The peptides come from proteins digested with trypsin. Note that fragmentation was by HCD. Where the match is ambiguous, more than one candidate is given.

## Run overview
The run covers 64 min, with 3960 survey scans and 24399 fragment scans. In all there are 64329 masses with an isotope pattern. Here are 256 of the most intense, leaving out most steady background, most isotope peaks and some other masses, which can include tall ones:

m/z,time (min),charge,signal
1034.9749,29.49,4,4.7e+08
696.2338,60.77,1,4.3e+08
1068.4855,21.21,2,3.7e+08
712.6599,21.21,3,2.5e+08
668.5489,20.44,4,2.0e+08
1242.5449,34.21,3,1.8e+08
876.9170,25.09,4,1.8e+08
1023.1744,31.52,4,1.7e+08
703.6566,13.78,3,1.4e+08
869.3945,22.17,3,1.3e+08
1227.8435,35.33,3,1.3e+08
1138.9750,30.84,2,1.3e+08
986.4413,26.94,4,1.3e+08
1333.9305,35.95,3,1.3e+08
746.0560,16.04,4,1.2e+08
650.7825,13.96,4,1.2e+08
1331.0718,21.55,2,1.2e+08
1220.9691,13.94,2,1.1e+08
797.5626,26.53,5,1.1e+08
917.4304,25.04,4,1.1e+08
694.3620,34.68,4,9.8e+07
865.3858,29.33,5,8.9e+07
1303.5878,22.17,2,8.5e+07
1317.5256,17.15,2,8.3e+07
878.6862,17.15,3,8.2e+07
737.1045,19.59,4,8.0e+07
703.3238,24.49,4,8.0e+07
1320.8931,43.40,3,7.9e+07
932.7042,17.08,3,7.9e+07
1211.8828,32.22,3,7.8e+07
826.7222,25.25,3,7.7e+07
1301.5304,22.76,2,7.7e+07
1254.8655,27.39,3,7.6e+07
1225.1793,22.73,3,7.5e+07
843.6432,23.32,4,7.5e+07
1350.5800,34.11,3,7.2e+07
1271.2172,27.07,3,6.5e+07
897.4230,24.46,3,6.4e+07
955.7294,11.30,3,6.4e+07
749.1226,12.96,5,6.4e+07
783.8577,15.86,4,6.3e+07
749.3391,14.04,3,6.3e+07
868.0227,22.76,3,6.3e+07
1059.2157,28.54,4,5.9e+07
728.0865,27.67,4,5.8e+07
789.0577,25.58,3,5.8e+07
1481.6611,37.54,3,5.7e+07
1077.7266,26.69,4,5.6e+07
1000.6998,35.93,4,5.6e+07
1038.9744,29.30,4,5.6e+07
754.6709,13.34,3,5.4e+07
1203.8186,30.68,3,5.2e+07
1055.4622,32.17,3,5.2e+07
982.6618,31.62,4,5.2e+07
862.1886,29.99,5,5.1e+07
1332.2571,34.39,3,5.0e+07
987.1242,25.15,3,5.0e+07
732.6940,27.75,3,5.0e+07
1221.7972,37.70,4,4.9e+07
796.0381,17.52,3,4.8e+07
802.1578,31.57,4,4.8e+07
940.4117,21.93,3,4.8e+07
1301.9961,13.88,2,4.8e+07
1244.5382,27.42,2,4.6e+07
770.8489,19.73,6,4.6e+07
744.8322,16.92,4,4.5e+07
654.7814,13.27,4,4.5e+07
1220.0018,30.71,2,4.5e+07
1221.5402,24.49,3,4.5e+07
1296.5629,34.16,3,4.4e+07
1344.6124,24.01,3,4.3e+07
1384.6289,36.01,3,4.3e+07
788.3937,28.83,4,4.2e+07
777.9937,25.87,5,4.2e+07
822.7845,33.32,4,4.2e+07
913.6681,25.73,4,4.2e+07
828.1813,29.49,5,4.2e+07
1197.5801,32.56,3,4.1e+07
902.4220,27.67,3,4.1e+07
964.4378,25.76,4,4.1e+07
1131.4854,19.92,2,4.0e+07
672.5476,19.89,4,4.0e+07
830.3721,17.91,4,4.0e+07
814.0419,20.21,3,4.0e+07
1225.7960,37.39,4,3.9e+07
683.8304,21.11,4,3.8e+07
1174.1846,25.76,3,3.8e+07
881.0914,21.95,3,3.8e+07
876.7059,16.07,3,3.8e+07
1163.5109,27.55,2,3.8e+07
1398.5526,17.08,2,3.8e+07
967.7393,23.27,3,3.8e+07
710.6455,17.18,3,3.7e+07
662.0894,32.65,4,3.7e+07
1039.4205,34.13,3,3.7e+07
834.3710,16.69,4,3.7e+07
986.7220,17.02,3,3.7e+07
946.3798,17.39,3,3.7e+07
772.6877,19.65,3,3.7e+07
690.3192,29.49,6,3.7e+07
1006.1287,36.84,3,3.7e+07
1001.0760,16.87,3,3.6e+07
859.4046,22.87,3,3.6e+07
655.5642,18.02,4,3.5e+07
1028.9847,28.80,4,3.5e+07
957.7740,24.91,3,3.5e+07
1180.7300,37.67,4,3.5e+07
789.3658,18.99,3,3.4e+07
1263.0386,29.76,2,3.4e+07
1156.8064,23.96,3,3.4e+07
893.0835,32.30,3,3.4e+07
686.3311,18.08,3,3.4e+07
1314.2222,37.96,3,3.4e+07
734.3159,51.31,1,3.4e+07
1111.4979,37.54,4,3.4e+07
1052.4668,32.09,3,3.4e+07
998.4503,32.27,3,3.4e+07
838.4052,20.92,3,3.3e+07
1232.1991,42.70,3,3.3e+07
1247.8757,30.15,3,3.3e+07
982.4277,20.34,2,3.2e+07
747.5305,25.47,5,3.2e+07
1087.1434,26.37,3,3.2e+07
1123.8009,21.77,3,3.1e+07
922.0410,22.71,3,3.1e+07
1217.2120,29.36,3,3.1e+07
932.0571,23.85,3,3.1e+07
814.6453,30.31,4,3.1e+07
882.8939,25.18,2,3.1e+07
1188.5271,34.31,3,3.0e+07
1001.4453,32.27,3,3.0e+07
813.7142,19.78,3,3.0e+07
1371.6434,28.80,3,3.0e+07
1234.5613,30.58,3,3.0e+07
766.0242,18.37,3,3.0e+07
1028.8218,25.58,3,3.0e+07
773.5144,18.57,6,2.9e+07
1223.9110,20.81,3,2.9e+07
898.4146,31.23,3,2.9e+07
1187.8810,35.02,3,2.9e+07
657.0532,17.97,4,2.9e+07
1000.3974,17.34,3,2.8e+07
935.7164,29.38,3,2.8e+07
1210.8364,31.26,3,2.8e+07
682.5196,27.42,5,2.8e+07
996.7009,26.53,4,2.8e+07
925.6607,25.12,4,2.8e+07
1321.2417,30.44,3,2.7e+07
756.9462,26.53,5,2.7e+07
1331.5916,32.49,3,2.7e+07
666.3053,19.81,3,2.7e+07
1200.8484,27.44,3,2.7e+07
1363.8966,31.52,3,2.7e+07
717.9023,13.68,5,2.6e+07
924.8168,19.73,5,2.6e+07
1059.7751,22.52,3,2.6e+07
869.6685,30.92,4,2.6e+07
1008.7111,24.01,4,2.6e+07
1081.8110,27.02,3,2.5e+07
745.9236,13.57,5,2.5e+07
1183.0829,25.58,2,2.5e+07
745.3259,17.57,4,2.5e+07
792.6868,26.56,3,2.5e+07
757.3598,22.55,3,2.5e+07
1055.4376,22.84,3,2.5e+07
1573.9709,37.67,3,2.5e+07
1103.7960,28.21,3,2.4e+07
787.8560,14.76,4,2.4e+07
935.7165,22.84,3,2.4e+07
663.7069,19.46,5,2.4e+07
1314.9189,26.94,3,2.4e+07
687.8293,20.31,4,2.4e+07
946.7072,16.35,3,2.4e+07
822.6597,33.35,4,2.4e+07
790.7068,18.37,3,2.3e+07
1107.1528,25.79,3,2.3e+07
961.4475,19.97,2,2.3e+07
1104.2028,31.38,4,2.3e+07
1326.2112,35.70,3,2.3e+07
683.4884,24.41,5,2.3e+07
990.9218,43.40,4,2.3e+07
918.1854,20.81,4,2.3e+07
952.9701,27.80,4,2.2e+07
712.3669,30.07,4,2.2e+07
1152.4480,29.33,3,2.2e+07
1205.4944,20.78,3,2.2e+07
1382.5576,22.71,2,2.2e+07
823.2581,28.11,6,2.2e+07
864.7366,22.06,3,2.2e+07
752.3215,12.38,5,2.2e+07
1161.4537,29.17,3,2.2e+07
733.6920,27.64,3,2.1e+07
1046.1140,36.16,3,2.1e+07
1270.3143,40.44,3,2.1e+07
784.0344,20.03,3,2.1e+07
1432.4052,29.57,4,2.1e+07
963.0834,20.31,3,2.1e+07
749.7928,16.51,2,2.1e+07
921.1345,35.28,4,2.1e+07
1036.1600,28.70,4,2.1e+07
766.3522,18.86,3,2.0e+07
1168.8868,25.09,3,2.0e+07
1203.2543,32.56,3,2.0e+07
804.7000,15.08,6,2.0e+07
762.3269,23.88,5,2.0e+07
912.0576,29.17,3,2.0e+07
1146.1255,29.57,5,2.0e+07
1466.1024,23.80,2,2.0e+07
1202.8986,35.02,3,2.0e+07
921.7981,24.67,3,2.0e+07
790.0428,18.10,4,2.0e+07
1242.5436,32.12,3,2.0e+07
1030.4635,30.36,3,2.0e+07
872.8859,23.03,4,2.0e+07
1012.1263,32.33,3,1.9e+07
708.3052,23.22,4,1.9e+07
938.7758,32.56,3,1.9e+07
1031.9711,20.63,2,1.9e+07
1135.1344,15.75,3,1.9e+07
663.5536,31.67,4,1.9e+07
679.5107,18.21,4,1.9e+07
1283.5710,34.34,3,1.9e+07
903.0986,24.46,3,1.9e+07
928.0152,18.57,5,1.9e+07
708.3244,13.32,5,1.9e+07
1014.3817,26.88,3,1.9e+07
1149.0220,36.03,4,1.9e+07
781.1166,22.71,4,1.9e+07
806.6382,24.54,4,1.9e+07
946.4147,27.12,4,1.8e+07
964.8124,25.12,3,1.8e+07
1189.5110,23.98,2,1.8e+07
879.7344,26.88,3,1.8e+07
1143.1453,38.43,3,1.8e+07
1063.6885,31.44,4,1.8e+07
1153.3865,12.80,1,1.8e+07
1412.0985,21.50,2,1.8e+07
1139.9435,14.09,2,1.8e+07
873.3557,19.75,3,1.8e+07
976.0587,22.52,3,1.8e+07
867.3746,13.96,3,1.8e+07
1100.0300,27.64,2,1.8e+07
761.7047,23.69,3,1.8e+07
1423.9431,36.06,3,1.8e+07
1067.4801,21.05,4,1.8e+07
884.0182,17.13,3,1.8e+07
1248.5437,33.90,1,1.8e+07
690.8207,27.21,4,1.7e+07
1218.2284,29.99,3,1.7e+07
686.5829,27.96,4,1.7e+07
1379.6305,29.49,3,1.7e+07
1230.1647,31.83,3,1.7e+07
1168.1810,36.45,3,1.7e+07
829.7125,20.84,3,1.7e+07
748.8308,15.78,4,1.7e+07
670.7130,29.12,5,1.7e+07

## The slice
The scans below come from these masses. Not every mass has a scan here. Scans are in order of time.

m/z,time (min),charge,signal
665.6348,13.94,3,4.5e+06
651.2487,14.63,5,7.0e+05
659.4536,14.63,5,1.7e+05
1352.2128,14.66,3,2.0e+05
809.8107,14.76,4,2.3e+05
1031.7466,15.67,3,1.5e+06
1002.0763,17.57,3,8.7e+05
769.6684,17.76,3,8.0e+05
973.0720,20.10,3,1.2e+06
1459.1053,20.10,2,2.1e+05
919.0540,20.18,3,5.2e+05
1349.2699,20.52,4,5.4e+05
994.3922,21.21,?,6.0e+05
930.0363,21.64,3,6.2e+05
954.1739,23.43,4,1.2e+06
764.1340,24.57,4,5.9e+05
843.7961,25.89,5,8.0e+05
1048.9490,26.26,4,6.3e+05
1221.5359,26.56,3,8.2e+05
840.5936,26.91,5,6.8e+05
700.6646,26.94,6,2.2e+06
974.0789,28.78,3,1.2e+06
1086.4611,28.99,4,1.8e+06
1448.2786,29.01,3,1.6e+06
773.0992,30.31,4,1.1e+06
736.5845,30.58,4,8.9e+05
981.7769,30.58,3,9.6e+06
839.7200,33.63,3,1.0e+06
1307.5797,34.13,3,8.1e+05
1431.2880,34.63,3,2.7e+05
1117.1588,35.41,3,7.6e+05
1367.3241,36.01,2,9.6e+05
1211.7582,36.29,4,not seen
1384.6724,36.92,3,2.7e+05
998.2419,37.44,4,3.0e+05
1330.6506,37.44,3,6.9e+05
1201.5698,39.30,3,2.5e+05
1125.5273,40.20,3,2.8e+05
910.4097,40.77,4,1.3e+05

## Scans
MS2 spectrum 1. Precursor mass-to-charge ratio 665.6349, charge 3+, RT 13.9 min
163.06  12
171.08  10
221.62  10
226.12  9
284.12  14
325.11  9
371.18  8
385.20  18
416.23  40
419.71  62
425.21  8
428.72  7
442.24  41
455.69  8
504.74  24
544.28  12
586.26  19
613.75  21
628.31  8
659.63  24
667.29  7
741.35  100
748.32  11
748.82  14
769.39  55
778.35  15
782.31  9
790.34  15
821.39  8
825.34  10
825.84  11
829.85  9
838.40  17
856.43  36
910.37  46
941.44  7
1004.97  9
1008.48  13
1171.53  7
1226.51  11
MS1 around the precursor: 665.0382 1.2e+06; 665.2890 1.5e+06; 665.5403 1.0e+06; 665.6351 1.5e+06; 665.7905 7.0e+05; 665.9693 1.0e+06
Plausible peptides:
- AQHNDSEQTQSPQQPGSR, probability 90%
Peak annotations:
int(PQ): 226.12
y7(2+): 385.20
y4: 416.23
y8-18(2+): 419.71
y8(2+): 428.72
b8(2+): 455.69
y5: 544.28
b11(2+): 613.75
precursor-18(3+): 659.63
y7: 769.39
b7: 782.31
b14(2+): 790.34
y8: 856.43
b8: 910.37
b11: 1226.51

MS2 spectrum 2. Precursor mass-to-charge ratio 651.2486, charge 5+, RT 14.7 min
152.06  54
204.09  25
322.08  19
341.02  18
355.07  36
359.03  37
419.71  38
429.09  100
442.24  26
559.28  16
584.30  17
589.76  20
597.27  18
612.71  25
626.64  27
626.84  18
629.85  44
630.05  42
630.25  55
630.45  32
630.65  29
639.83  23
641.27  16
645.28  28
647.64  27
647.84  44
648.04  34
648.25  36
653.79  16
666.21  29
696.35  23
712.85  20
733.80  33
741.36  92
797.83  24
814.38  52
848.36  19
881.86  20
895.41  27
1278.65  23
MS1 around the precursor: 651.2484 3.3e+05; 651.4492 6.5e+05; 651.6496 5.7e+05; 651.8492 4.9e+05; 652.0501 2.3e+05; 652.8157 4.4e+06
Plausible peptides:
- C[Carbamidomethyl]SC[Carbamidomethyl]H[Oxidation]GHSEAC[Carbamidomethyl]EPETGAC[Carbamidomethyl]QGC[Carbamidomethyl]QHHTEGPR, probability 10%
- C[Carbamidomethyl]SC[Carbamidomethyl]HGH[Oxidation]SEAC[Carbamidomethyl]EPETGAC[Carbamidomethyl]QGC[Carbamidomethyl]QHHTEGPR, probability 10%
- C[Carbamidomethyl]SC[Carbamidomethyl]HGHSEAC[Carbamidomethyl]EP[Oxidation]ETGAC[Carbamidomethyl]QGC[Carbamidomethyl]QHHTEGPR, probability 10%
- other, probability 70%
Localization is not certain.
Peak annotations (top candidate):
y5: 559.28
y10(2+): 589.76
y17(3+): 641.27
y11-17(2+): 645.28
precursor-18(5+): 647.64
precursor-17(5+): 647.84
precursor-17(5+) isotope: 648.04
precursor-17(5+) 2nd isotope: 648.25
y11(2+): 653.79
b11(2+): 666.21
y6: 696.35
y12(2+): 733.80
y14(2+): 797.83
y15(2+): 848.36

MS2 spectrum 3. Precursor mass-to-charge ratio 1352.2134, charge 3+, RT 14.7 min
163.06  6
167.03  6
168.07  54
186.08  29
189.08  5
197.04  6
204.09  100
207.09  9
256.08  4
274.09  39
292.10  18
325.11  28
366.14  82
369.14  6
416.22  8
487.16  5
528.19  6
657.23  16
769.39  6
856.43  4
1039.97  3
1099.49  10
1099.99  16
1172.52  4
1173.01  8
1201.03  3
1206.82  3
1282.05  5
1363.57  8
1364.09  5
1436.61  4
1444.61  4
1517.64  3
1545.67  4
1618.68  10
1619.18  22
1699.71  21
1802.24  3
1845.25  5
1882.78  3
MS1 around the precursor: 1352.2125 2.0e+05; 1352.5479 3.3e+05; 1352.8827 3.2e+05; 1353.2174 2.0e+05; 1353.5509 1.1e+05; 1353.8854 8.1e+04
Plausible peptides: unassigned

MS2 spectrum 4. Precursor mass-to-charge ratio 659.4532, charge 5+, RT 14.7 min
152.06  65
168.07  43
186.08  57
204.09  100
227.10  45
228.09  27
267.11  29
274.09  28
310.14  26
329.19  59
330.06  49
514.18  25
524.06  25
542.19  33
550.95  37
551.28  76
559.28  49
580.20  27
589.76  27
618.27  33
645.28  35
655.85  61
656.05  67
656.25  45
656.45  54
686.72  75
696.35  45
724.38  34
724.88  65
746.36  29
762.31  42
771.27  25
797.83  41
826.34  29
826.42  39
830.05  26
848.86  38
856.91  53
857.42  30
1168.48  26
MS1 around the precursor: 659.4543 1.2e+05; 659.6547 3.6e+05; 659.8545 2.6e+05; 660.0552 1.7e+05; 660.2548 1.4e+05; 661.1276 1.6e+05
Plausible peptides:
- C[Carbamidomethyl]SC[Carbamidomethyl]HGHSEAC[Carbamidomethyl]EPETGAC[Carbamidomethyl]QGC[Carbamidomethyl]QH[Carbamidomethyl]HTEGPR, probability 30%
- other, probability 70%
Peak annotations:
y3: 329.19
y5: 559.28
y9(2+): 589.76
y10(2+): 618.27
precursor-18(5+): 655.85
precursor-17(5+): 656.05
precursor-17(5+) isotope: 656.25
precursor-17(5+) 2nd isotope: 656.45
y6: 696.35
y12(2+): 762.31
b13(2+): 771.27
y13(2+): 797.83
y14(2+): 826.34

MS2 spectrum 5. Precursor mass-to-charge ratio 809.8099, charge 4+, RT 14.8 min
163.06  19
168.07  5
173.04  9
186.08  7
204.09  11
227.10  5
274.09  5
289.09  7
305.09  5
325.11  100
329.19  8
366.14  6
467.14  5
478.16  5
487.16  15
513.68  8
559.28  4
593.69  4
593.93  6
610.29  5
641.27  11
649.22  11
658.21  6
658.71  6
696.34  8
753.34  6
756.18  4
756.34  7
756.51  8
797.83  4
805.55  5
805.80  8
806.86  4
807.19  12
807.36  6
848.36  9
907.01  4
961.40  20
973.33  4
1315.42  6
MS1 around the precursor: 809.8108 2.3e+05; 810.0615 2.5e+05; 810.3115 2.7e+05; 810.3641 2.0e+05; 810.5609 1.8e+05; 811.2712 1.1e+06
Plausible peptides:
- C[Carbamidomethyl]SC[Carbamidomethyl]HGHSEAC[Carbamidomethyl]EPETGAC[Carbamidomethyl]QGC[Carbamidomethyl]QHHTEGPR, probability 90%
Peak annotations:
y3: 329.19
b8(2+): 478.16
b9(2+): 513.68
y5: 559.28
b10(2+): 593.69
y17(3+): 641.27
b11(2+): 658.21
b11(2+) isotope: 658.71
y6: 696.34
y14(2+): 797.83
precursor-17(4+): 805.55
precursor-17(4+) isotope: 805.80
y15(2+): 848.36
y17(2+): 961.40
b11: 1315.42

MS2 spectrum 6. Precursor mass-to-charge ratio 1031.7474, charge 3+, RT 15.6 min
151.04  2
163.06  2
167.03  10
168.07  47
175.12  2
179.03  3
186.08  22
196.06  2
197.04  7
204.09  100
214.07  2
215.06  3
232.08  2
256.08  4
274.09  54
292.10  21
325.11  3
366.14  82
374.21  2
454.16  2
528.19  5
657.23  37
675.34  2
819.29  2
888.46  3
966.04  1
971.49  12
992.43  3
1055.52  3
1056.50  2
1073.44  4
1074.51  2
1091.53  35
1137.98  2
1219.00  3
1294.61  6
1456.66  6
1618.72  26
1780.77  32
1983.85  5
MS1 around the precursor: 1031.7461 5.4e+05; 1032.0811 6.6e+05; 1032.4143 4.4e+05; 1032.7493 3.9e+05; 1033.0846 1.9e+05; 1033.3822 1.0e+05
Plausible peptides:
- N[Glycan:HexNAc4Hex5NeuAc2]VTAEQAR, probability 90%
Peak annotations:
ox HexNAc-2H2O: 168.07
y1: 175.12
ox HexNAc-H2O: 186.08
ox HexNAc: 204.09
ox NeuAc-H2O: 274.09
ox NeuAc: 292.10
ox HexHexNAc: 366.14
y3: 374.21
ox Hex2HexNAc: 528.19
ox HexHexNAcNeuAc: 657.23
y6: 675.34
Y0: 888.46
Y1: 1091.53
Y2: 1294.61
Y3: 1456.66
Y4: 1618.72
Y5: 1780.77

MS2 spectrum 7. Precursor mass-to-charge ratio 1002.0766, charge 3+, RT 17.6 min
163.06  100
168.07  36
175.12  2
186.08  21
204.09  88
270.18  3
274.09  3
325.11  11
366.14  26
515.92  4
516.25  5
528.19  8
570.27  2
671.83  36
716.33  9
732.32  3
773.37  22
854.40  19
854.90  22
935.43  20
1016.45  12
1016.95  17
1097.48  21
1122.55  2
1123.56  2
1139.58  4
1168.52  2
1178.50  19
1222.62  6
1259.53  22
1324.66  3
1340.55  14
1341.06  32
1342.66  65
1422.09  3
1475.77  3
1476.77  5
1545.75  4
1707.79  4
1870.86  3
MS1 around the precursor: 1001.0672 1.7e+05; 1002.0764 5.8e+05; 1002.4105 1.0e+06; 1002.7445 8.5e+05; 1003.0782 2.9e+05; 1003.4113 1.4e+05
Plausible peptides:
- LGVIEDHSNR carrying about 1865 Da of N-glycan of unsettled composition, probability 90%
Peak annotations:
ox HexNAc-2H2O: 168.07
y1: 175.12
ox HexNAc-H2O: 186.08
ox HexNAc: 204.09
b3: 270.18
ox HexHexNAc: 366.14
Y2(3+): 515.92
Y2(3+) isotope: 516.25
ox Hex2HexNAc: 528.19
Y1(2+): 671.83
Y2(2+): 773.37
Y3(2+): 854.40
Y3(2+) isotope: 854.90
Y4(2+): 935.43
Y5(2+): 1016.45
Y5(2+) isotope: 1016.95
Y0: 1139.58
Y1: 1342.66
Y2: 1545.75
Y3: 1707.79

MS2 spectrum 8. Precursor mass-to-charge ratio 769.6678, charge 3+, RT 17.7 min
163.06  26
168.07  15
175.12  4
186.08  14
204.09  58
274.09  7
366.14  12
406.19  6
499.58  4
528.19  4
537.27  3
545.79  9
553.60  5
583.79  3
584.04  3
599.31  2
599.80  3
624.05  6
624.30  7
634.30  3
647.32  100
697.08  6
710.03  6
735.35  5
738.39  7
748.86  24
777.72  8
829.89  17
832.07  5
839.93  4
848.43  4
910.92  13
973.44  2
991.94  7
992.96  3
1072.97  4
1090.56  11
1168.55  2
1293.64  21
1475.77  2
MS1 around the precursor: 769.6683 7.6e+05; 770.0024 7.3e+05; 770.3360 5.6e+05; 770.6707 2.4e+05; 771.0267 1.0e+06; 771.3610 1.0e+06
Plausible peptides:
- KNITLDC[Carbamidomethyl]AR, glycosylated (about 1216 Da of glycan, composition uncertain), probability 90%
Peak annotations:
ox HexNAc-2H2O: 168.07
y1: 175.12
ox HexNAc-H2O: 186.08
ox HexNAc: 204.09
ox HexHexNAc: 366.14
y3: 406.19
Y2(3+): 499.58
ox Hex2HexNAc: 528.19
Y0(2+): 545.79
Y3(3+): 553.60
y5: 634.30
Y1(2+): 647.32
y6: 735.35
Y2(2+): 748.86
Y3(2+): 829.89
y7: 848.43
Y4(2+): 910.92
Y5(2+): 991.94
Y0: 1090.56
Y1: 1293.64

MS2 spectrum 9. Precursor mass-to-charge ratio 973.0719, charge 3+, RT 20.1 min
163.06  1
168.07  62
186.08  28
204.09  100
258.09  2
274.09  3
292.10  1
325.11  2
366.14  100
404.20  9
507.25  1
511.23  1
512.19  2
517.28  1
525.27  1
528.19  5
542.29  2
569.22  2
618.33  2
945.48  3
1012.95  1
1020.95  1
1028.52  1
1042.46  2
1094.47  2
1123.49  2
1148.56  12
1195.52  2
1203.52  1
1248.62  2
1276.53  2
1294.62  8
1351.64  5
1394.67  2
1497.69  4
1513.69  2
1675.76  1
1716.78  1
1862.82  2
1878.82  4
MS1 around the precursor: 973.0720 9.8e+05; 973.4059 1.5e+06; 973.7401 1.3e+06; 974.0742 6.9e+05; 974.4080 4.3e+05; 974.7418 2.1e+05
Plausible peptides:
- GGNVTLPC[Carbamidomethyl]K plus an N-glycan near 1972 Da; its composition is open, probability 90%
Peak annotations:
ox HexNAc-2H2O: 168.07
ox HexNAc-H2O: 186.08
ox HexNAc: 204.09
int(PC[Carbamidomethyl]): 258.09
ox HexHexNAc: 366.14
y3: 404.20
ox HexHexNAcFuc: 512.19
y4: 517.28
b6-17: 525.27
ox Hex2HexNAc: 528.19
b6: 542.29
y5: 618.33
Y0: 945.48
Y1: 1148.56
Y1+Fuc: 1294.62
Y2: 1351.64
Y2+Fuc: 1497.69
Y3: 1513.69
Y4: 1675.76

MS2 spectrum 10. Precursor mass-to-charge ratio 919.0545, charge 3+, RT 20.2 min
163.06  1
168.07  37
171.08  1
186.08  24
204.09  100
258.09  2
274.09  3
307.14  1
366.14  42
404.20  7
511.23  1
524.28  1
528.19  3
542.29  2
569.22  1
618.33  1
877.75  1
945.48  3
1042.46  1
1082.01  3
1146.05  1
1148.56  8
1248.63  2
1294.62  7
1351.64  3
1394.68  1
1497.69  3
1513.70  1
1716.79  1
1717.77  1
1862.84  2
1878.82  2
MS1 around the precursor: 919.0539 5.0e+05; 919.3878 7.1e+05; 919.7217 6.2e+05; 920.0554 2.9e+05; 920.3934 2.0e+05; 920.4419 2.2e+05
Plausible peptides:
- GGN[Glycan:HexNAc5Hex4Fuc1]VTLPC[Carbamidomethyl]K, probability 90%
Peak annotations:
ox HexNAc-2H2O: 168.07
ox HexNAc-H2O: 186.08
ox HexNAc: 204.09
int(PC[Carbamidomethyl]): 258.09
y2: 307.14
ox HexHexNAc: 366.14
y3: 404.20
b6-18: 524.28
ox Hex2HexNAc: 528.19
b6: 542.29
y5: 618.33
Y0: 945.48
Y1: 1148.56
Y1+Fuc: 1294.62
Y2: 1351.64
Y2+Fuc: 1497.69
Y3: 1513.70

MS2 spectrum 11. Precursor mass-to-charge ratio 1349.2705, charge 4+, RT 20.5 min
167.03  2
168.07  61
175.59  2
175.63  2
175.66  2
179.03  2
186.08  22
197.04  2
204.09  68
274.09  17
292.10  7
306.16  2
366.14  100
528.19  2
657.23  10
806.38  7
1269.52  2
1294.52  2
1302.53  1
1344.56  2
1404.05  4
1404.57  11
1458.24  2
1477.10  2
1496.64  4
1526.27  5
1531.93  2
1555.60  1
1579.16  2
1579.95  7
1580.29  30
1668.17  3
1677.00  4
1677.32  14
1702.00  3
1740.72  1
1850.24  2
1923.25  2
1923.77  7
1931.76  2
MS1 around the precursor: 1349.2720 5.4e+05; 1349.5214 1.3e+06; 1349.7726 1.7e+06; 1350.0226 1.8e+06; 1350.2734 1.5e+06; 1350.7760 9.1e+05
Plausible peptides: unknown

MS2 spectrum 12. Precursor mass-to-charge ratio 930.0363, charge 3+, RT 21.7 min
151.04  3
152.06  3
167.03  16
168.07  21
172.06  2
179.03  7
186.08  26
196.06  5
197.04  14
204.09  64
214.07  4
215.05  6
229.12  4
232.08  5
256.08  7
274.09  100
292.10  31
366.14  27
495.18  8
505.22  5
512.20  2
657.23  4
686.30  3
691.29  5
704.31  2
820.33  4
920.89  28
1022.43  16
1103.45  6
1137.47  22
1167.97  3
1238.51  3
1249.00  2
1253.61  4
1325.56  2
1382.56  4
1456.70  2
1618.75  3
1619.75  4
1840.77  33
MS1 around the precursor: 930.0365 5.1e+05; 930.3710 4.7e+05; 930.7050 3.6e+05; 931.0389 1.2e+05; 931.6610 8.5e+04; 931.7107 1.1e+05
Plausible peptides:
- IDETGSTPGYEGEGEGDK and O-linked sugar of composition HexNAc1Hex1NeuAc2 (+947.323 Da), position not fixed by the fragments, probability 90%
Peak annotations:
ox HexNAc-2H2O: 168.07
ox HexNAc-H2O: 186.08
ox HexNAc: 204.09
b2: 229.12
ox NeuAc-H2O: 274.09
ox NeuAc: 292.10
ox HexHexNAc: 366.14
y5: 505.22
y10-17(2+): 512.20
ox HexHexNAcNeuAc: 657.23
b7-18: 686.30
y7: 691.29
b7: 704.31
y8: 820.33
Y0(2+): 920.89
Y1(2+): 1022.43
y11: 1137.47
y12: 1238.51
y13: 1325.56
y14: 1382.56
Y0: 1840.77

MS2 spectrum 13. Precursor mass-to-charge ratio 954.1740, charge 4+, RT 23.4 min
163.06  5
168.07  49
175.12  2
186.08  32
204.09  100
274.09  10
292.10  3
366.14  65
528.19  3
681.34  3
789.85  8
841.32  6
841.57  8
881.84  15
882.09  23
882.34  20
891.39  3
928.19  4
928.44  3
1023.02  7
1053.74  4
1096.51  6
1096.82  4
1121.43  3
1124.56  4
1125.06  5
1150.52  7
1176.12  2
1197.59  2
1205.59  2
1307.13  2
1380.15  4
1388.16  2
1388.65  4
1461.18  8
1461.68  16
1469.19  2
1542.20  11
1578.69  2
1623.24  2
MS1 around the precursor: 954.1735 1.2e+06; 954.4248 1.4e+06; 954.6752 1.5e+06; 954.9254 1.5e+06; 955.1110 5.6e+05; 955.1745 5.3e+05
Plausible peptides: unassigned

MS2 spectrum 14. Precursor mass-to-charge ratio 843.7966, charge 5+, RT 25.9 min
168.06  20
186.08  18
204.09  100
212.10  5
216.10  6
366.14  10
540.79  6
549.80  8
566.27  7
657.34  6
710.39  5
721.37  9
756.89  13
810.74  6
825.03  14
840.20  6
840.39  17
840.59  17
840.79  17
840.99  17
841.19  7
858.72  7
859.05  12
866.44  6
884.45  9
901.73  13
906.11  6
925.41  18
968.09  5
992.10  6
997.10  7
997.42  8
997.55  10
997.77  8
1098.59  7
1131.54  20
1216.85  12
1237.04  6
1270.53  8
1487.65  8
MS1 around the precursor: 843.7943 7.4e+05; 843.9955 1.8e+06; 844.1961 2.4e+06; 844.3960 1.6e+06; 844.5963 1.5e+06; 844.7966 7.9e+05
Plausible peptides:
- NTRPQISSLTQSQAETPSGDM[Oxidation]HQHEGHIPNAVDSC[Carbamidomethyl]LQK, probability 90%
Peak annotations:
int(PN): 212.10
b2: 216.10
b10-18(2+): 540.79
b10(2+): 549.80
y10(2+): 566.27
b12(2+): 657.34
b6: 710.39
b13(2+): 721.37
b14(2+): 756.89
y22(3+): 825.03
precursor-18(5+): 840.20
precursor-17(5+): 840.39
precursor-17(5+) isotope: 840.59
precursor-17(5+) 2nd isotope: 840.79
precursor-17(5+) 3rd isotope: 840.99
y23(3+): 858.72
y23(3+) isotope: 859.05
b8-18: 866.44
b8: 884.45
y24(3+): 901.73
y25(3+): 925.41
y26(3+): 968.09
y27(3+): 997.10
b10: 1098.59
y10: 1131.54
y22(2+): 1237.04

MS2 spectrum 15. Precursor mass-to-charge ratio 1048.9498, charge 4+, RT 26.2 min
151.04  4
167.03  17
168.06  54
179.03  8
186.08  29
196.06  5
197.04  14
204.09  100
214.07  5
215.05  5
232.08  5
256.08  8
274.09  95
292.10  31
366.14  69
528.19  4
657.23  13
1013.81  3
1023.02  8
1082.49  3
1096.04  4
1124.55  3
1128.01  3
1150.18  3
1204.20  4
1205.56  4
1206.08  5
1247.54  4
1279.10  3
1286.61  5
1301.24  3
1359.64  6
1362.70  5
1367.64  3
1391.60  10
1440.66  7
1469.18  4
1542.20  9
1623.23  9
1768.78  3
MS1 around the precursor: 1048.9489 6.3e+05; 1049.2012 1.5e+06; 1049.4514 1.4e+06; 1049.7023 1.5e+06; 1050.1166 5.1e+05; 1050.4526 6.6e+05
Plausible peptides: unknown

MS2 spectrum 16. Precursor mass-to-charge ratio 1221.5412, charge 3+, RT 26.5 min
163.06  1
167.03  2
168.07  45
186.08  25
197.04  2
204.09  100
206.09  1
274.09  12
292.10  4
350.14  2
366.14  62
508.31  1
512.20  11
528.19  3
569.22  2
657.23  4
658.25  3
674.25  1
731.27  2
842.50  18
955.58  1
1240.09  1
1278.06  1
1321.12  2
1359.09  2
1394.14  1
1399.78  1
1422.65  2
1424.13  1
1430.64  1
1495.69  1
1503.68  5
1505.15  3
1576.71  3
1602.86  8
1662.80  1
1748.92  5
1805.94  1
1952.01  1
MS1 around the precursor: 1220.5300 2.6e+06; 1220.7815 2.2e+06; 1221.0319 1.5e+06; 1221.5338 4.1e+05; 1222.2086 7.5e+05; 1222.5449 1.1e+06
Plausible peptides: no confident match

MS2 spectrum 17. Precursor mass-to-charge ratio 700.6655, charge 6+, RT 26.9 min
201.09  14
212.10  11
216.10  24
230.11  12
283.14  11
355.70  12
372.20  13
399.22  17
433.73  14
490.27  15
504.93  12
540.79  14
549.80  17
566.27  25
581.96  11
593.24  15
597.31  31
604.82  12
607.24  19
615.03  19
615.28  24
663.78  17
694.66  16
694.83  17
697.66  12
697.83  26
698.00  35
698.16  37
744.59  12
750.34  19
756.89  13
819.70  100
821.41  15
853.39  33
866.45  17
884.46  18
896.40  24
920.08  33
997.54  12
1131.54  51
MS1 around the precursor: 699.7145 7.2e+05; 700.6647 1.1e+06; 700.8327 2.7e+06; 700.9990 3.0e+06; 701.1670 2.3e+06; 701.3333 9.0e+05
Relative to scan 14, the neutral mass is about 16.00 Da lighter. The peaks in common include scan 14's b2, b8, b10(2+), b14(2+), y10 and y10(2+). Moved by the same mass, divided by the ion's charge: that scan's y22(3+) to 819.70, y23(3+) to 853.39, y24(3+) to 896.40, y25(3+) to 920.08.
Plausible peptides:
- NTRPQISSLTQSQAETPSGDMHQHEGHIPNAVDSC[Carbamidomethyl]LQK, probability 90%
Peak annotations:
int(AE): 201.09
int(PN): 212.10
b2: 216.10
int(TQ): 230.11
int(PNA): 283.14
b6(2+): 355.70
b3: 372.20
b7(2+): 399.22
b8-18(2+): 433.73
b9-18(2+): 490.27
b10-18(2+): 540.79
b10(2+): 549.80
y10(2+): 566.27
b5: 597.31
b11-18(2+): 604.82
precursor-18(6+): 697.66
precursor-17(6+): 697.83
precursor-17(6+) isotope: 698.00
precursor-17(6+) 2nd isotope: 698.16
y6: 750.34
b14(2+): 756.89
y22(3+): 819.70
b15(2+): 821.41
y23(3+): 853.39
b8-18: 866.45
b8: 884.46
y24(3+): 896.40
y25(3+): 920.08
b9: 997.54
y10: 1131.54

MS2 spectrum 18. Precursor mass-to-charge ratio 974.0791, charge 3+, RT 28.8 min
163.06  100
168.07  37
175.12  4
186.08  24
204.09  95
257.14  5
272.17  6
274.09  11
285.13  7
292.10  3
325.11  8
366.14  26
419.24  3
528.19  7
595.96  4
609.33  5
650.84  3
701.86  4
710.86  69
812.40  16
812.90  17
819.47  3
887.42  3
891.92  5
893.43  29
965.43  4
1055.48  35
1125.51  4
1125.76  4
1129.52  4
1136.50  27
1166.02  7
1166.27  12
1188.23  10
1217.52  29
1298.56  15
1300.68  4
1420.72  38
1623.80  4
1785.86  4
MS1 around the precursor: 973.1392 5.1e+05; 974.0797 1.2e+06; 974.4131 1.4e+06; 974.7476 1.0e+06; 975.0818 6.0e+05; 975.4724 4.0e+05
Plausible peptides:
- HFNTSLVFPR carrying about 1703 Da of N-glycan of unsettled composition, probability 90%
Peak annotations:
ox HexNAc-2H2O: 168.07
y1: 175.12
ox HexNAc-H2O: 186.08
ox HexNAc: 204.09
a2: 257.14
y2: 272.17
b2: 285.13
ox HexHexNAc: 366.14
y3: 419.24
ox Hex2HexNAc: 528.19
Y3(3+): 595.96
Y0(2+): 609.33
Y1(2+): 710.86
Y2(2+): 812.40
Y2(2+) isotope: 812.90
y7: 819.47
Y3(2+): 893.43
Y5(2+): 1055.48
Y1: 1420.72
Y2: 1623.80
Y3: 1785.86

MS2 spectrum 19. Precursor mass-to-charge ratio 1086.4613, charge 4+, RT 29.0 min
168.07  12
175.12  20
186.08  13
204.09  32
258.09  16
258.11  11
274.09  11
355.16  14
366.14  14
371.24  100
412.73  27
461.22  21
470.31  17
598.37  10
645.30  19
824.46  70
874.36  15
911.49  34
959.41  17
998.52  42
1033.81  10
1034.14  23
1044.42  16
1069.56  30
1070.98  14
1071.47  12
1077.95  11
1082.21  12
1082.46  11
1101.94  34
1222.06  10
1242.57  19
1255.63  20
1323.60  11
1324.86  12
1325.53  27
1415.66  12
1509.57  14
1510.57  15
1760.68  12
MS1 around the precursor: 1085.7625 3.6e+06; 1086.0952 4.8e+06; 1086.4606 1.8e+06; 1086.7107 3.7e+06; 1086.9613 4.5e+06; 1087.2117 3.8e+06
Plausible peptides:
- QEDEQDTDYDHVADGGLQADPGEGEQQC[Carbamidomethyl]GEASSPEQVPVR, probability 90%
Peak annotations:
y1: 175.12
b2: 258.11
int(PEQ): 355.16
y3: 371.24
y7(2+): 412.73
y4: 470.31
y5: 598.37
y7: 824.46
y8: 911.49
y9: 998.52
b19(2+): 1044.42
y10: 1069.56
y20(2+): 1070.98
precursor-17(4+): 1082.21
precursor-17(4+) isotope: 1082.46
b20(2+): 1101.94
y12: 1255.63
y13: 1415.66

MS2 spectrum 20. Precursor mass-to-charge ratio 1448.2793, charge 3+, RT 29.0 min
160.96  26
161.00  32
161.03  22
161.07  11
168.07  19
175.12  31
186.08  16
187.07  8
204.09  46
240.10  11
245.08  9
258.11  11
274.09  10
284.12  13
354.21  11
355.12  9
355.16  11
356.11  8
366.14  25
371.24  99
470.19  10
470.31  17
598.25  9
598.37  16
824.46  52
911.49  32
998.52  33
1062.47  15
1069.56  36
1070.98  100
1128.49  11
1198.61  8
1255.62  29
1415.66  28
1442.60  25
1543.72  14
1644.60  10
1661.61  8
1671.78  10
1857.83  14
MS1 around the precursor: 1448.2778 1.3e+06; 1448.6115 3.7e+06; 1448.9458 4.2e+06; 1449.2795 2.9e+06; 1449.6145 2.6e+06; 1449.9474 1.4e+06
Same neutral mass as scan 19, in a different charge state and at about the same time. The peaks in common include that scan's y5, y7, y8, y9, y10, y12, y13 and y20(2+).
Plausible peptides:
- QEDEQDTDYDHVADGGLQADPGEGEQQC[Carbamidomethyl]GEASSPEQVPVR, probability 90%
Peak annotations:
y1: 175.12
int(AD): 187.07
b2-18: 240.10
int(ED): 245.08
b2: 258.11
int(ADP): 284.12
y3-17: 354.21
b3-18: 355.12
int(PEQ): 355.16
b3-17: 356.11
y3: 371.24
int(PGEGE): 470.19
y4: 470.31
int(PGEGEQ): 598.25
y5: 598.37
y7: 824.46
y8: 911.49
y9: 998.52
y20-17(2+): 1062.47
y10: 1069.56
y20(2+): 1070.98
y21(2+): 1128.49
y11: 1198.61
y12: 1255.62
y13: 1415.66
precursor-17(3+): 1442.60
y14: 1543.72
b14-17: 1644.60
b14: 1661.61
y15: 1671.78
y17: 1857.83

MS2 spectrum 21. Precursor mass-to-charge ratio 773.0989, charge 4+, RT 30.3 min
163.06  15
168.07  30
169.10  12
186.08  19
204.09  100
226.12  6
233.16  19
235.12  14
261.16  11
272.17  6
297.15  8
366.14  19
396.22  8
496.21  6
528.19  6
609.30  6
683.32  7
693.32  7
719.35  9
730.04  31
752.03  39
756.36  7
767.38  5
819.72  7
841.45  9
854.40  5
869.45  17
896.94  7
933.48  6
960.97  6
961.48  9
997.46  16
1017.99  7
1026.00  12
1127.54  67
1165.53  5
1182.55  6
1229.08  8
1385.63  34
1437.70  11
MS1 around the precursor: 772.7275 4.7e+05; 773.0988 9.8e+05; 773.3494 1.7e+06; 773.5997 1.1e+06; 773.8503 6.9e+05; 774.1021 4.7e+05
Plausible peptides: unassigned

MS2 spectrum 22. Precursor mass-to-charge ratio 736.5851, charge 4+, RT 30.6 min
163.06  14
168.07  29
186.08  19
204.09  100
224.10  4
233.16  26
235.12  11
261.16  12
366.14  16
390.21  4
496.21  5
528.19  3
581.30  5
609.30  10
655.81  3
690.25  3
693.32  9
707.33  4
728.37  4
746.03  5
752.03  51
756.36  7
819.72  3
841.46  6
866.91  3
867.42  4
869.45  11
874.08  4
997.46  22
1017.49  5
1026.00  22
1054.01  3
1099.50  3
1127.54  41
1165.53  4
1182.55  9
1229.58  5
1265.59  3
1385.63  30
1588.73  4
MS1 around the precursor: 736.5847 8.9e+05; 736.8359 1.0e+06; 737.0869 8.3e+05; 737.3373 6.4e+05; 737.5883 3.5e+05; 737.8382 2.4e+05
Plausible peptides:
- FLSSSPHLPPSSYFN[Glycan:HexNAc2Hex3]ASGR, probability 90%
Peak annotations:
ox HexNAc-2H2O: 168.07
ox HexNAc-H2O: 186.08
ox HexNAc: 204.09
a2: 233.16
int(PH): 235.12
b2: 261.16
ox HexHexNAc: 366.14
y4: 390.21
ox Hex2HexNAc: 528.19
a7: 728.37
Y1(3+): 752.03
b7: 756.36
Y2(3+): 819.72
b16(2+): 866.91
b16(2+) isotope: 867.42
b8: 869.45
Y0(2+): 1026.00
Y1(2+): 1127.54
y11-17: 1165.53
y11: 1182.55

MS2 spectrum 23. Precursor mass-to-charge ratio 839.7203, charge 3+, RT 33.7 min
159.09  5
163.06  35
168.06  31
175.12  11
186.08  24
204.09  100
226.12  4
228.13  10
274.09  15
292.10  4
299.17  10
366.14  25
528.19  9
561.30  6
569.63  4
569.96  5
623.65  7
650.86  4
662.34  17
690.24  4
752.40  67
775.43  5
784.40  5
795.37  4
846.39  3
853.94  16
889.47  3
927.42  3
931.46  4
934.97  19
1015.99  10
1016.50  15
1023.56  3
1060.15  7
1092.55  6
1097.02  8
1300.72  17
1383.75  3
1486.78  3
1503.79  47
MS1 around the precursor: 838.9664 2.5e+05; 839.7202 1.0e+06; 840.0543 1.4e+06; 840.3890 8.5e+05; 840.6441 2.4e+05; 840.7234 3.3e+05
Plausible peptides:
- LNAINITSALDR plus an N-glycan near 1216 Da; its composition is open, probability 90%
Peak annotations:
ox HexNAc-2H2O: 168.06
y1: 175.12
ox HexNAc-H2O: 186.08
ox HexNAc: 204.09
b2: 228.13
b3: 299.17
ox HexHexNAc: 366.14
ox Hex2HexNAc: 528.19
y5: 561.30
Y2(3+): 569.63
Y2(3+) isotope: 569.96
Y3(3+): 623.65
Y0(2+): 650.86
y6: 662.34
Y1(2+): 752.40
y7: 775.43
Y2(2+): 853.94
y8: 889.47
Y3(2+): 934.97
Y4(2+): 1015.99
Y4(2+) isotope: 1016.50
Y5(2+): 1097.02
Y0: 1300.72
Y1: 1503.79

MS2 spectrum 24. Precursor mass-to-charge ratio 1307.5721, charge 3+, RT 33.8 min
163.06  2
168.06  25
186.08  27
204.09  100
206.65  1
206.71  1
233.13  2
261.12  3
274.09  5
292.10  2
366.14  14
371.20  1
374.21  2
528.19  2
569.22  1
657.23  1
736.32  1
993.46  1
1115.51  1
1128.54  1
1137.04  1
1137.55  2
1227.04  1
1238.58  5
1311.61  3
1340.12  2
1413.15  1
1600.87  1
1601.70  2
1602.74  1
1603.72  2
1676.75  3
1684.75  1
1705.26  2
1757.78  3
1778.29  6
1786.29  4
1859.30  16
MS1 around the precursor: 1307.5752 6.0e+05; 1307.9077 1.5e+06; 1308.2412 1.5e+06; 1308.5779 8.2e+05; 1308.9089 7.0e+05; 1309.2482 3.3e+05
Plausible peptides: no confident match

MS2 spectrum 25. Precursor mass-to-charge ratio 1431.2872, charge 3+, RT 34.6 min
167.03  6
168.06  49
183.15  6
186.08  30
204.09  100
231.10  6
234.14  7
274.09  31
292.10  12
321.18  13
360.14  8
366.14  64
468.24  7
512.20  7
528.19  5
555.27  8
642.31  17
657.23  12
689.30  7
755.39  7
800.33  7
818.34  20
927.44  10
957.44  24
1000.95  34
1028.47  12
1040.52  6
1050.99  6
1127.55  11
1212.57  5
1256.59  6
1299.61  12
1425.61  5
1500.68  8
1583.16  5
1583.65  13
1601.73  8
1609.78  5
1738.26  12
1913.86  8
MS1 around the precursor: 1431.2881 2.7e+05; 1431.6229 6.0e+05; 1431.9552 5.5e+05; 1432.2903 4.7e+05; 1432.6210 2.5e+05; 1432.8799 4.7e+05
Plausible peptides:
- VTEETEEPIVEC[Carbamidomethyl]QEC[Carbamidomethyl]ETEVSPSQTGGSSGDLGDISSFSSK, probability 90%
Peak annotations:
y2: 234.14
y3: 321.18
int(TEE): 360.14
y4: 468.24
y5: 555.27
y6: 642.31
b6: 689.30
y7: 755.39
b7-18: 800.33
b7: 818.34
y9: 927.44
y20(2+): 957.44
y21(2+): 1000.95
b9: 1028.47
y10: 1040.52
b10: 1127.55
y12: 1212.57
b11: 1256.59
y13: 1299.61
precursor-17(3+): 1425.61
y16: 1500.68
y30(2+): 1583.16
y30(2+) isotope: 1583.65
y17: 1601.73
y20: 1913.86

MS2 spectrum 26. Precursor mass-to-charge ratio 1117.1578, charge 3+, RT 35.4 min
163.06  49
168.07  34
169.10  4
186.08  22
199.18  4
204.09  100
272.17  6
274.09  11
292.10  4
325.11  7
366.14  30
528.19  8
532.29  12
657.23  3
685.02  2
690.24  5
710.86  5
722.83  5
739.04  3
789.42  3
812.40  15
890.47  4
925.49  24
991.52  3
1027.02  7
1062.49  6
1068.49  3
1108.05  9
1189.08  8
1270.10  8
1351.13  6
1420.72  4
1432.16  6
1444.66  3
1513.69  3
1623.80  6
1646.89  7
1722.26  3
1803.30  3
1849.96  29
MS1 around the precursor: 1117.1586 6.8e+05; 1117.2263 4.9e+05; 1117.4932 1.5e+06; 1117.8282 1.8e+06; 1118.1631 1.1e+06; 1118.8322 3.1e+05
Plausible peptides:
- LLPAFNTTSGLPYPR with an N-glycan of about 1703 Da, composition not settled, probability 90%
Peak annotations:
ox HexNAc-2H2O: 168.07
int(PA): 169.10
ox HexNAc-H2O: 186.08
a2: 199.18
ox HexNAc: 204.09
y2: 272.17
ox HexHexNAc: 366.14
ox Hex2HexNAc: 528.19
y4: 532.29
Y2(3+): 685.02
y13(2+): 710.86
Y3(3+): 739.04
y7: 789.42
y8: 890.47
Y1(2+): 925.49
y9: 991.52
Y2(2+): 1027.02
Y3(2+): 1108.05
Y4(2+): 1189.08
Y5(2+): 1270.10
y13: 1420.72
Y0: 1646.89
Y1: 1849.96

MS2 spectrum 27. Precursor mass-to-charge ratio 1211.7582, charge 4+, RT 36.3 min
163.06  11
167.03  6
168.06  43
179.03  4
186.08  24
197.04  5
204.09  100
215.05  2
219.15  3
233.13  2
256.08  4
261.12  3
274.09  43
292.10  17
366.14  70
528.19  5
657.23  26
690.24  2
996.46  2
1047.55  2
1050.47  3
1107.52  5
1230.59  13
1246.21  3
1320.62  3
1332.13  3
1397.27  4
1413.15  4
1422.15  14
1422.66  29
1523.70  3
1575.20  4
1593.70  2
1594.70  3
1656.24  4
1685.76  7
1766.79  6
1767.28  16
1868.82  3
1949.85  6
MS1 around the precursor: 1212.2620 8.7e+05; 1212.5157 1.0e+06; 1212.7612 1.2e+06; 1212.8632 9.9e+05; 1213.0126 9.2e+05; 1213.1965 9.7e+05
Plausible peptides: none found

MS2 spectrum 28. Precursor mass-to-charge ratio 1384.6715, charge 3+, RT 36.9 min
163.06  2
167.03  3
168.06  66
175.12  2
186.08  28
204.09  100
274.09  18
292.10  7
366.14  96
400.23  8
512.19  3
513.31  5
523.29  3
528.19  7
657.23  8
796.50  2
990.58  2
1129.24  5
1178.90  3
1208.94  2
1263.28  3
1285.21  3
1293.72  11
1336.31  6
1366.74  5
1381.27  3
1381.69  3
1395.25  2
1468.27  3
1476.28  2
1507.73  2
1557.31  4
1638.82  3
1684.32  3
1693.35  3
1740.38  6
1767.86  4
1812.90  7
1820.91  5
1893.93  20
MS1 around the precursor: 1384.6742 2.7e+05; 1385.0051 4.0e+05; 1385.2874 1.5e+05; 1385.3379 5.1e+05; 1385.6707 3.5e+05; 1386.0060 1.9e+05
Plausible peptides:
- QLINALQINNTAVGHALVLPAGR plus an N-glycan near 1769 Da; its composition is open, probability 90%
Peak annotations:
ox HexNAc-2H2O: 168.06
y1: 175.12
ox HexNAc-H2O: 186.08
ox HexNAc: 204.09
ox HexHexNAc: 366.14
y4: 400.23
ox HexHexNAcFuc: 512.19
y5: 513.31
b5-17: 523.29
ox Hex2HexNAc: 528.19
y8: 796.50
y10: 990.58
Y1(2+): 1293.72
Y1+Fuc(2+): 1366.74
Y2(2+): 1395.25
Y2+Fuc(2+): 1468.27
Y3(2+): 1476.28
Y4(2+): 1557.31

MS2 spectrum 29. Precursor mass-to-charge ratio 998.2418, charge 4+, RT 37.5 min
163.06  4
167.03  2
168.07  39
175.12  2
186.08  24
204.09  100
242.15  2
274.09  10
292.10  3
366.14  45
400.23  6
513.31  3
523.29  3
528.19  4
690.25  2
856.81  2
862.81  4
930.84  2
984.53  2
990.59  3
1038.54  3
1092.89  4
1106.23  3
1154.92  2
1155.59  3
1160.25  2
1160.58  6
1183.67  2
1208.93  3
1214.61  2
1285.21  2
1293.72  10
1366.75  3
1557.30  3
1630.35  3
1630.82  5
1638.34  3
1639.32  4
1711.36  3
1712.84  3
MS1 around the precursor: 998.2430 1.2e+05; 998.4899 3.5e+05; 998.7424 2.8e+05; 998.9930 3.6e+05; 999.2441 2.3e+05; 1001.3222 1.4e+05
Plausible peptides:
- QLINALQINNTAVGHALVLPAGR, glycosylated (about 1607 Da of glycan, composition uncertain), probability 90%
Peak annotations:
ox HexNAc-2H2O: 168.07
y1: 175.12
ox HexNAc-H2O: 186.08
ox HexNAc: 204.09
b2: 242.15
ox HexHexNAc: 366.14
y4: 400.23
y5: 513.31
b5-17: 523.29
ox Hex2HexNAc: 528.19
Y1(3+): 862.81
Y3(3+): 984.53
y10: 990.59
Y4(3+): 1038.54
Y1(2+): 1293.72
Y1+Fuc(2+): 1366.75
Y4(2+): 1557.30
Y5(2+): 1638.34

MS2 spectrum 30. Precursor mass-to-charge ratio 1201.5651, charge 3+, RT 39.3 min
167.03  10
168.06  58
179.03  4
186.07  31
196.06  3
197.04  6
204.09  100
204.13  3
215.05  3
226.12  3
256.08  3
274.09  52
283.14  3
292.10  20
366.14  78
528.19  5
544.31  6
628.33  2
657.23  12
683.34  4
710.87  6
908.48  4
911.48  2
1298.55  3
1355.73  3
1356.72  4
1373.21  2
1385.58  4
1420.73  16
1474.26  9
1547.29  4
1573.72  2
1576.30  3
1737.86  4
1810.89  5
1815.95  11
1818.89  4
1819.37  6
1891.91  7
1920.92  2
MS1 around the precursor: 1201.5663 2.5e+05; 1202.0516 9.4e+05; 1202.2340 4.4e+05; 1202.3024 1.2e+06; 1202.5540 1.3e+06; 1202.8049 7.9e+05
Plausible peptides:
- EGITGPPADSSKPIGPDDAIDALSSDFTC[Carbamidomethyl]GSPTAAGK, probability 60%
- other, probability 40%
Peak annotations:
y2: 204.13
y6: 544.31
y13: 1298.55
y14: 1385.58

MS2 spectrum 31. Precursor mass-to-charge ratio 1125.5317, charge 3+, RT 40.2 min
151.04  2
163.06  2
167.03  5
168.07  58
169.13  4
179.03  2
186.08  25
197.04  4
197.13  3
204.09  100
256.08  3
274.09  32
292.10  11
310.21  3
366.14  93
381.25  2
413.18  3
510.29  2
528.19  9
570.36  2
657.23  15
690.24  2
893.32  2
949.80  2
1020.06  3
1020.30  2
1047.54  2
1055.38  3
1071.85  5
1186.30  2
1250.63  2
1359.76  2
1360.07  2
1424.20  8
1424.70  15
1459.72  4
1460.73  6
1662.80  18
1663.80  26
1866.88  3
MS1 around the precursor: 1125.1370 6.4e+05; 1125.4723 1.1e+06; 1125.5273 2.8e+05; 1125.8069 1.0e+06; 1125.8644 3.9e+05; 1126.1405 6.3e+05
Plausible peptides: none found

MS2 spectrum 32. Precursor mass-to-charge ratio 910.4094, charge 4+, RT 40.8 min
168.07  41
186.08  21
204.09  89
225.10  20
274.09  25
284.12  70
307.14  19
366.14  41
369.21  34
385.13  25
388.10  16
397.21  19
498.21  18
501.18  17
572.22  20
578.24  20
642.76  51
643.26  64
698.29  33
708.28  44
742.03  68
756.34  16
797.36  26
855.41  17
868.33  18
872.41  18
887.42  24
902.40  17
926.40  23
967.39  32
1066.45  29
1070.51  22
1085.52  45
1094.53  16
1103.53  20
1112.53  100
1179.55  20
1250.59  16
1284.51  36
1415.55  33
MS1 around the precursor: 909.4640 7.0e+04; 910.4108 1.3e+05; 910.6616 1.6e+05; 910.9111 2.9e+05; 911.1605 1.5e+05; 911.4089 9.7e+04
Plausible peptides:
- SHC[Carbamidomethyl]IAEVENDEMPADLPSLAADFVESK[Hex]DVC[Carbamidomethyl]K, probability 30%
- other, probability 70%
Peak annotations:
b2: 225.10
int(PAD): 284.12
y2: 307.14
int(PSLA): 369.21
b3: 385.13
int(PADL): 397.21
b4: 498.21
b10(2+): 578.24
b11(2+): 642.76
b11(2+) isotope: 643.26
b6: 698.29
b12(2+): 708.28
y19(3+): 742.03
b7: 797.36
b8: 926.40
y19-18(2+): 1103.53
y19(2+): 1112.53
b11: 1284.51
b12: 1415.55

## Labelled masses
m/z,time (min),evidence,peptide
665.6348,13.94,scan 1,AQHNDSEQTQSPQQPGSR
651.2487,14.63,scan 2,C[Carbamidomethyl]SC[Carbamidomethyl]H[Oxidation]GHSEAC[Carbamidomethyl]EPETGAC[Carbamidomethyl]QGC[Carbamidomethyl]QHHTEGPR (only a guess)
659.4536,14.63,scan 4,C[Carbamidomethyl]SC[Carbamidomethyl]HGHSEAC[Carbamidomethyl]EPETGAC[Carbamidomethyl]QGC[Carbamidomethyl]QH[Carbamidomethyl]HTEGPR (only a guess)
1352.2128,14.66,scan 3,unknown
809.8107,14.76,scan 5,C[Carbamidomethyl]SC[Carbamidomethyl]HGHSEAC[Carbamidomethyl]EPETGAC[Carbamidomethyl]QGC[Carbamidomethyl]QHHTEGPR
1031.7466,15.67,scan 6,N[Glycan:HexNAc4Hex5NeuAc2]VTAEQAR
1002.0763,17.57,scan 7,"LGVIEDHSNR with an N-glycan of about 1865 Da, composition not settled"
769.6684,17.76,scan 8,KNITLDC[Carbamidomethyl]AR plus an N-glycan near 1216 Da; its composition is open
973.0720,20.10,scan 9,"GGNVTLPC[Carbamidomethyl]K with an N-glycan of about 1972 Da, composition not settled"
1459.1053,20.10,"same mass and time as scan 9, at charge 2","GGNVTLPC[Carbamidomethyl]K, glycosylated (about 1972 Da of glycan, composition uncertain)"
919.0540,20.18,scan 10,GGN[Glycan:HexNAc5Hex4Fuc1]VTLPC[Carbamidomethyl]K
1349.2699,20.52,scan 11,unknown
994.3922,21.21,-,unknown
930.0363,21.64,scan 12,IDETGSTPGYEGEGEGDK + O-linked sugar of composition HexNAc1Hex1NeuAc2 (+947.323 Da) (site open)
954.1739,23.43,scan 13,unknown
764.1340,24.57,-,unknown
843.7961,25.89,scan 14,NTRPQISSLTQSQAETPSGDM[Oxidation]HQHEGHIPNAVDSC[Carbamidomethyl]LQK
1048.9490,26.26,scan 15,unknown
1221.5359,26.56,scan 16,unknown
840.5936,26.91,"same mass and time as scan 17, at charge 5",NTRPQISSLTQSQAETPSGDMHQHEGHIPNAVDSC[Carbamidomethyl]LQK
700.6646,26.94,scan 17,NTRPQISSLTQSQAETPSGDMHQHEGHIPNAVDSC[Carbamidomethyl]LQK
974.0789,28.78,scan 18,HFNTSLVFPR plus an N-glycan near 1703 Da; its composition is open
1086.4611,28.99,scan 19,QEDEQDTDYDHVADGGLQADPGEGEQQC[Carbamidomethyl]GEASSPEQVPVR
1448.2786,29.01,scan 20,QEDEQDTDYDHVADGGLQADPGEGEQQC[Carbamidomethyl]GEASSPEQVPVR
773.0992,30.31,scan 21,unknown
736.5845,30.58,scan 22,FLSSSPHLPPSSYFN[Glycan:HexNAc2Hex3]ASGR
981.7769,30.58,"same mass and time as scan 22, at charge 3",FLSSSPHLPPSSYFN[Glycan:HexNAc2Hex3]ASGR
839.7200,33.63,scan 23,"LNAINITSALDR with an N-glycan of about 1216 Da, composition not settled"
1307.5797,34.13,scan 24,unknown
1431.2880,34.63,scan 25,VTEETEEPIVEC[Carbamidomethyl]QEC[Carbamidomethyl]ETEVSPSQTGGSSGDLGDISSFSSK
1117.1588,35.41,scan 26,LLPAFNTTSGLPYPR carrying about 1703 Da of N-glycan of unsettled composition
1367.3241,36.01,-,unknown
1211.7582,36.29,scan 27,unknown
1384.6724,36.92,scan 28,"QLINALQINNTAVGHALVLPAGR with an N-glycan of about 1769 Da, composition not settled"
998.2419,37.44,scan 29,QLINALQINNTAVGHALVLPAGR plus an N-glycan near 1607 Da; its composition is open
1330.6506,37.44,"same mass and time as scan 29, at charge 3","QLINALQINNTAVGHALVLPAGR with an N-glycan of about 1607 Da, composition not settled"
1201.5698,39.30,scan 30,EGITGPPADSSKPIGPDDAIDALSSDFTC[Carbamidomethyl]GSPTAAGK (uncertain)
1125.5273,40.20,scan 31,unknown
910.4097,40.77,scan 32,SHC[Carbamidomethyl]IAEVENDEMPADLPSLAADFVESK[Hex]DVC[Carbamidomethyl]K (only a guess)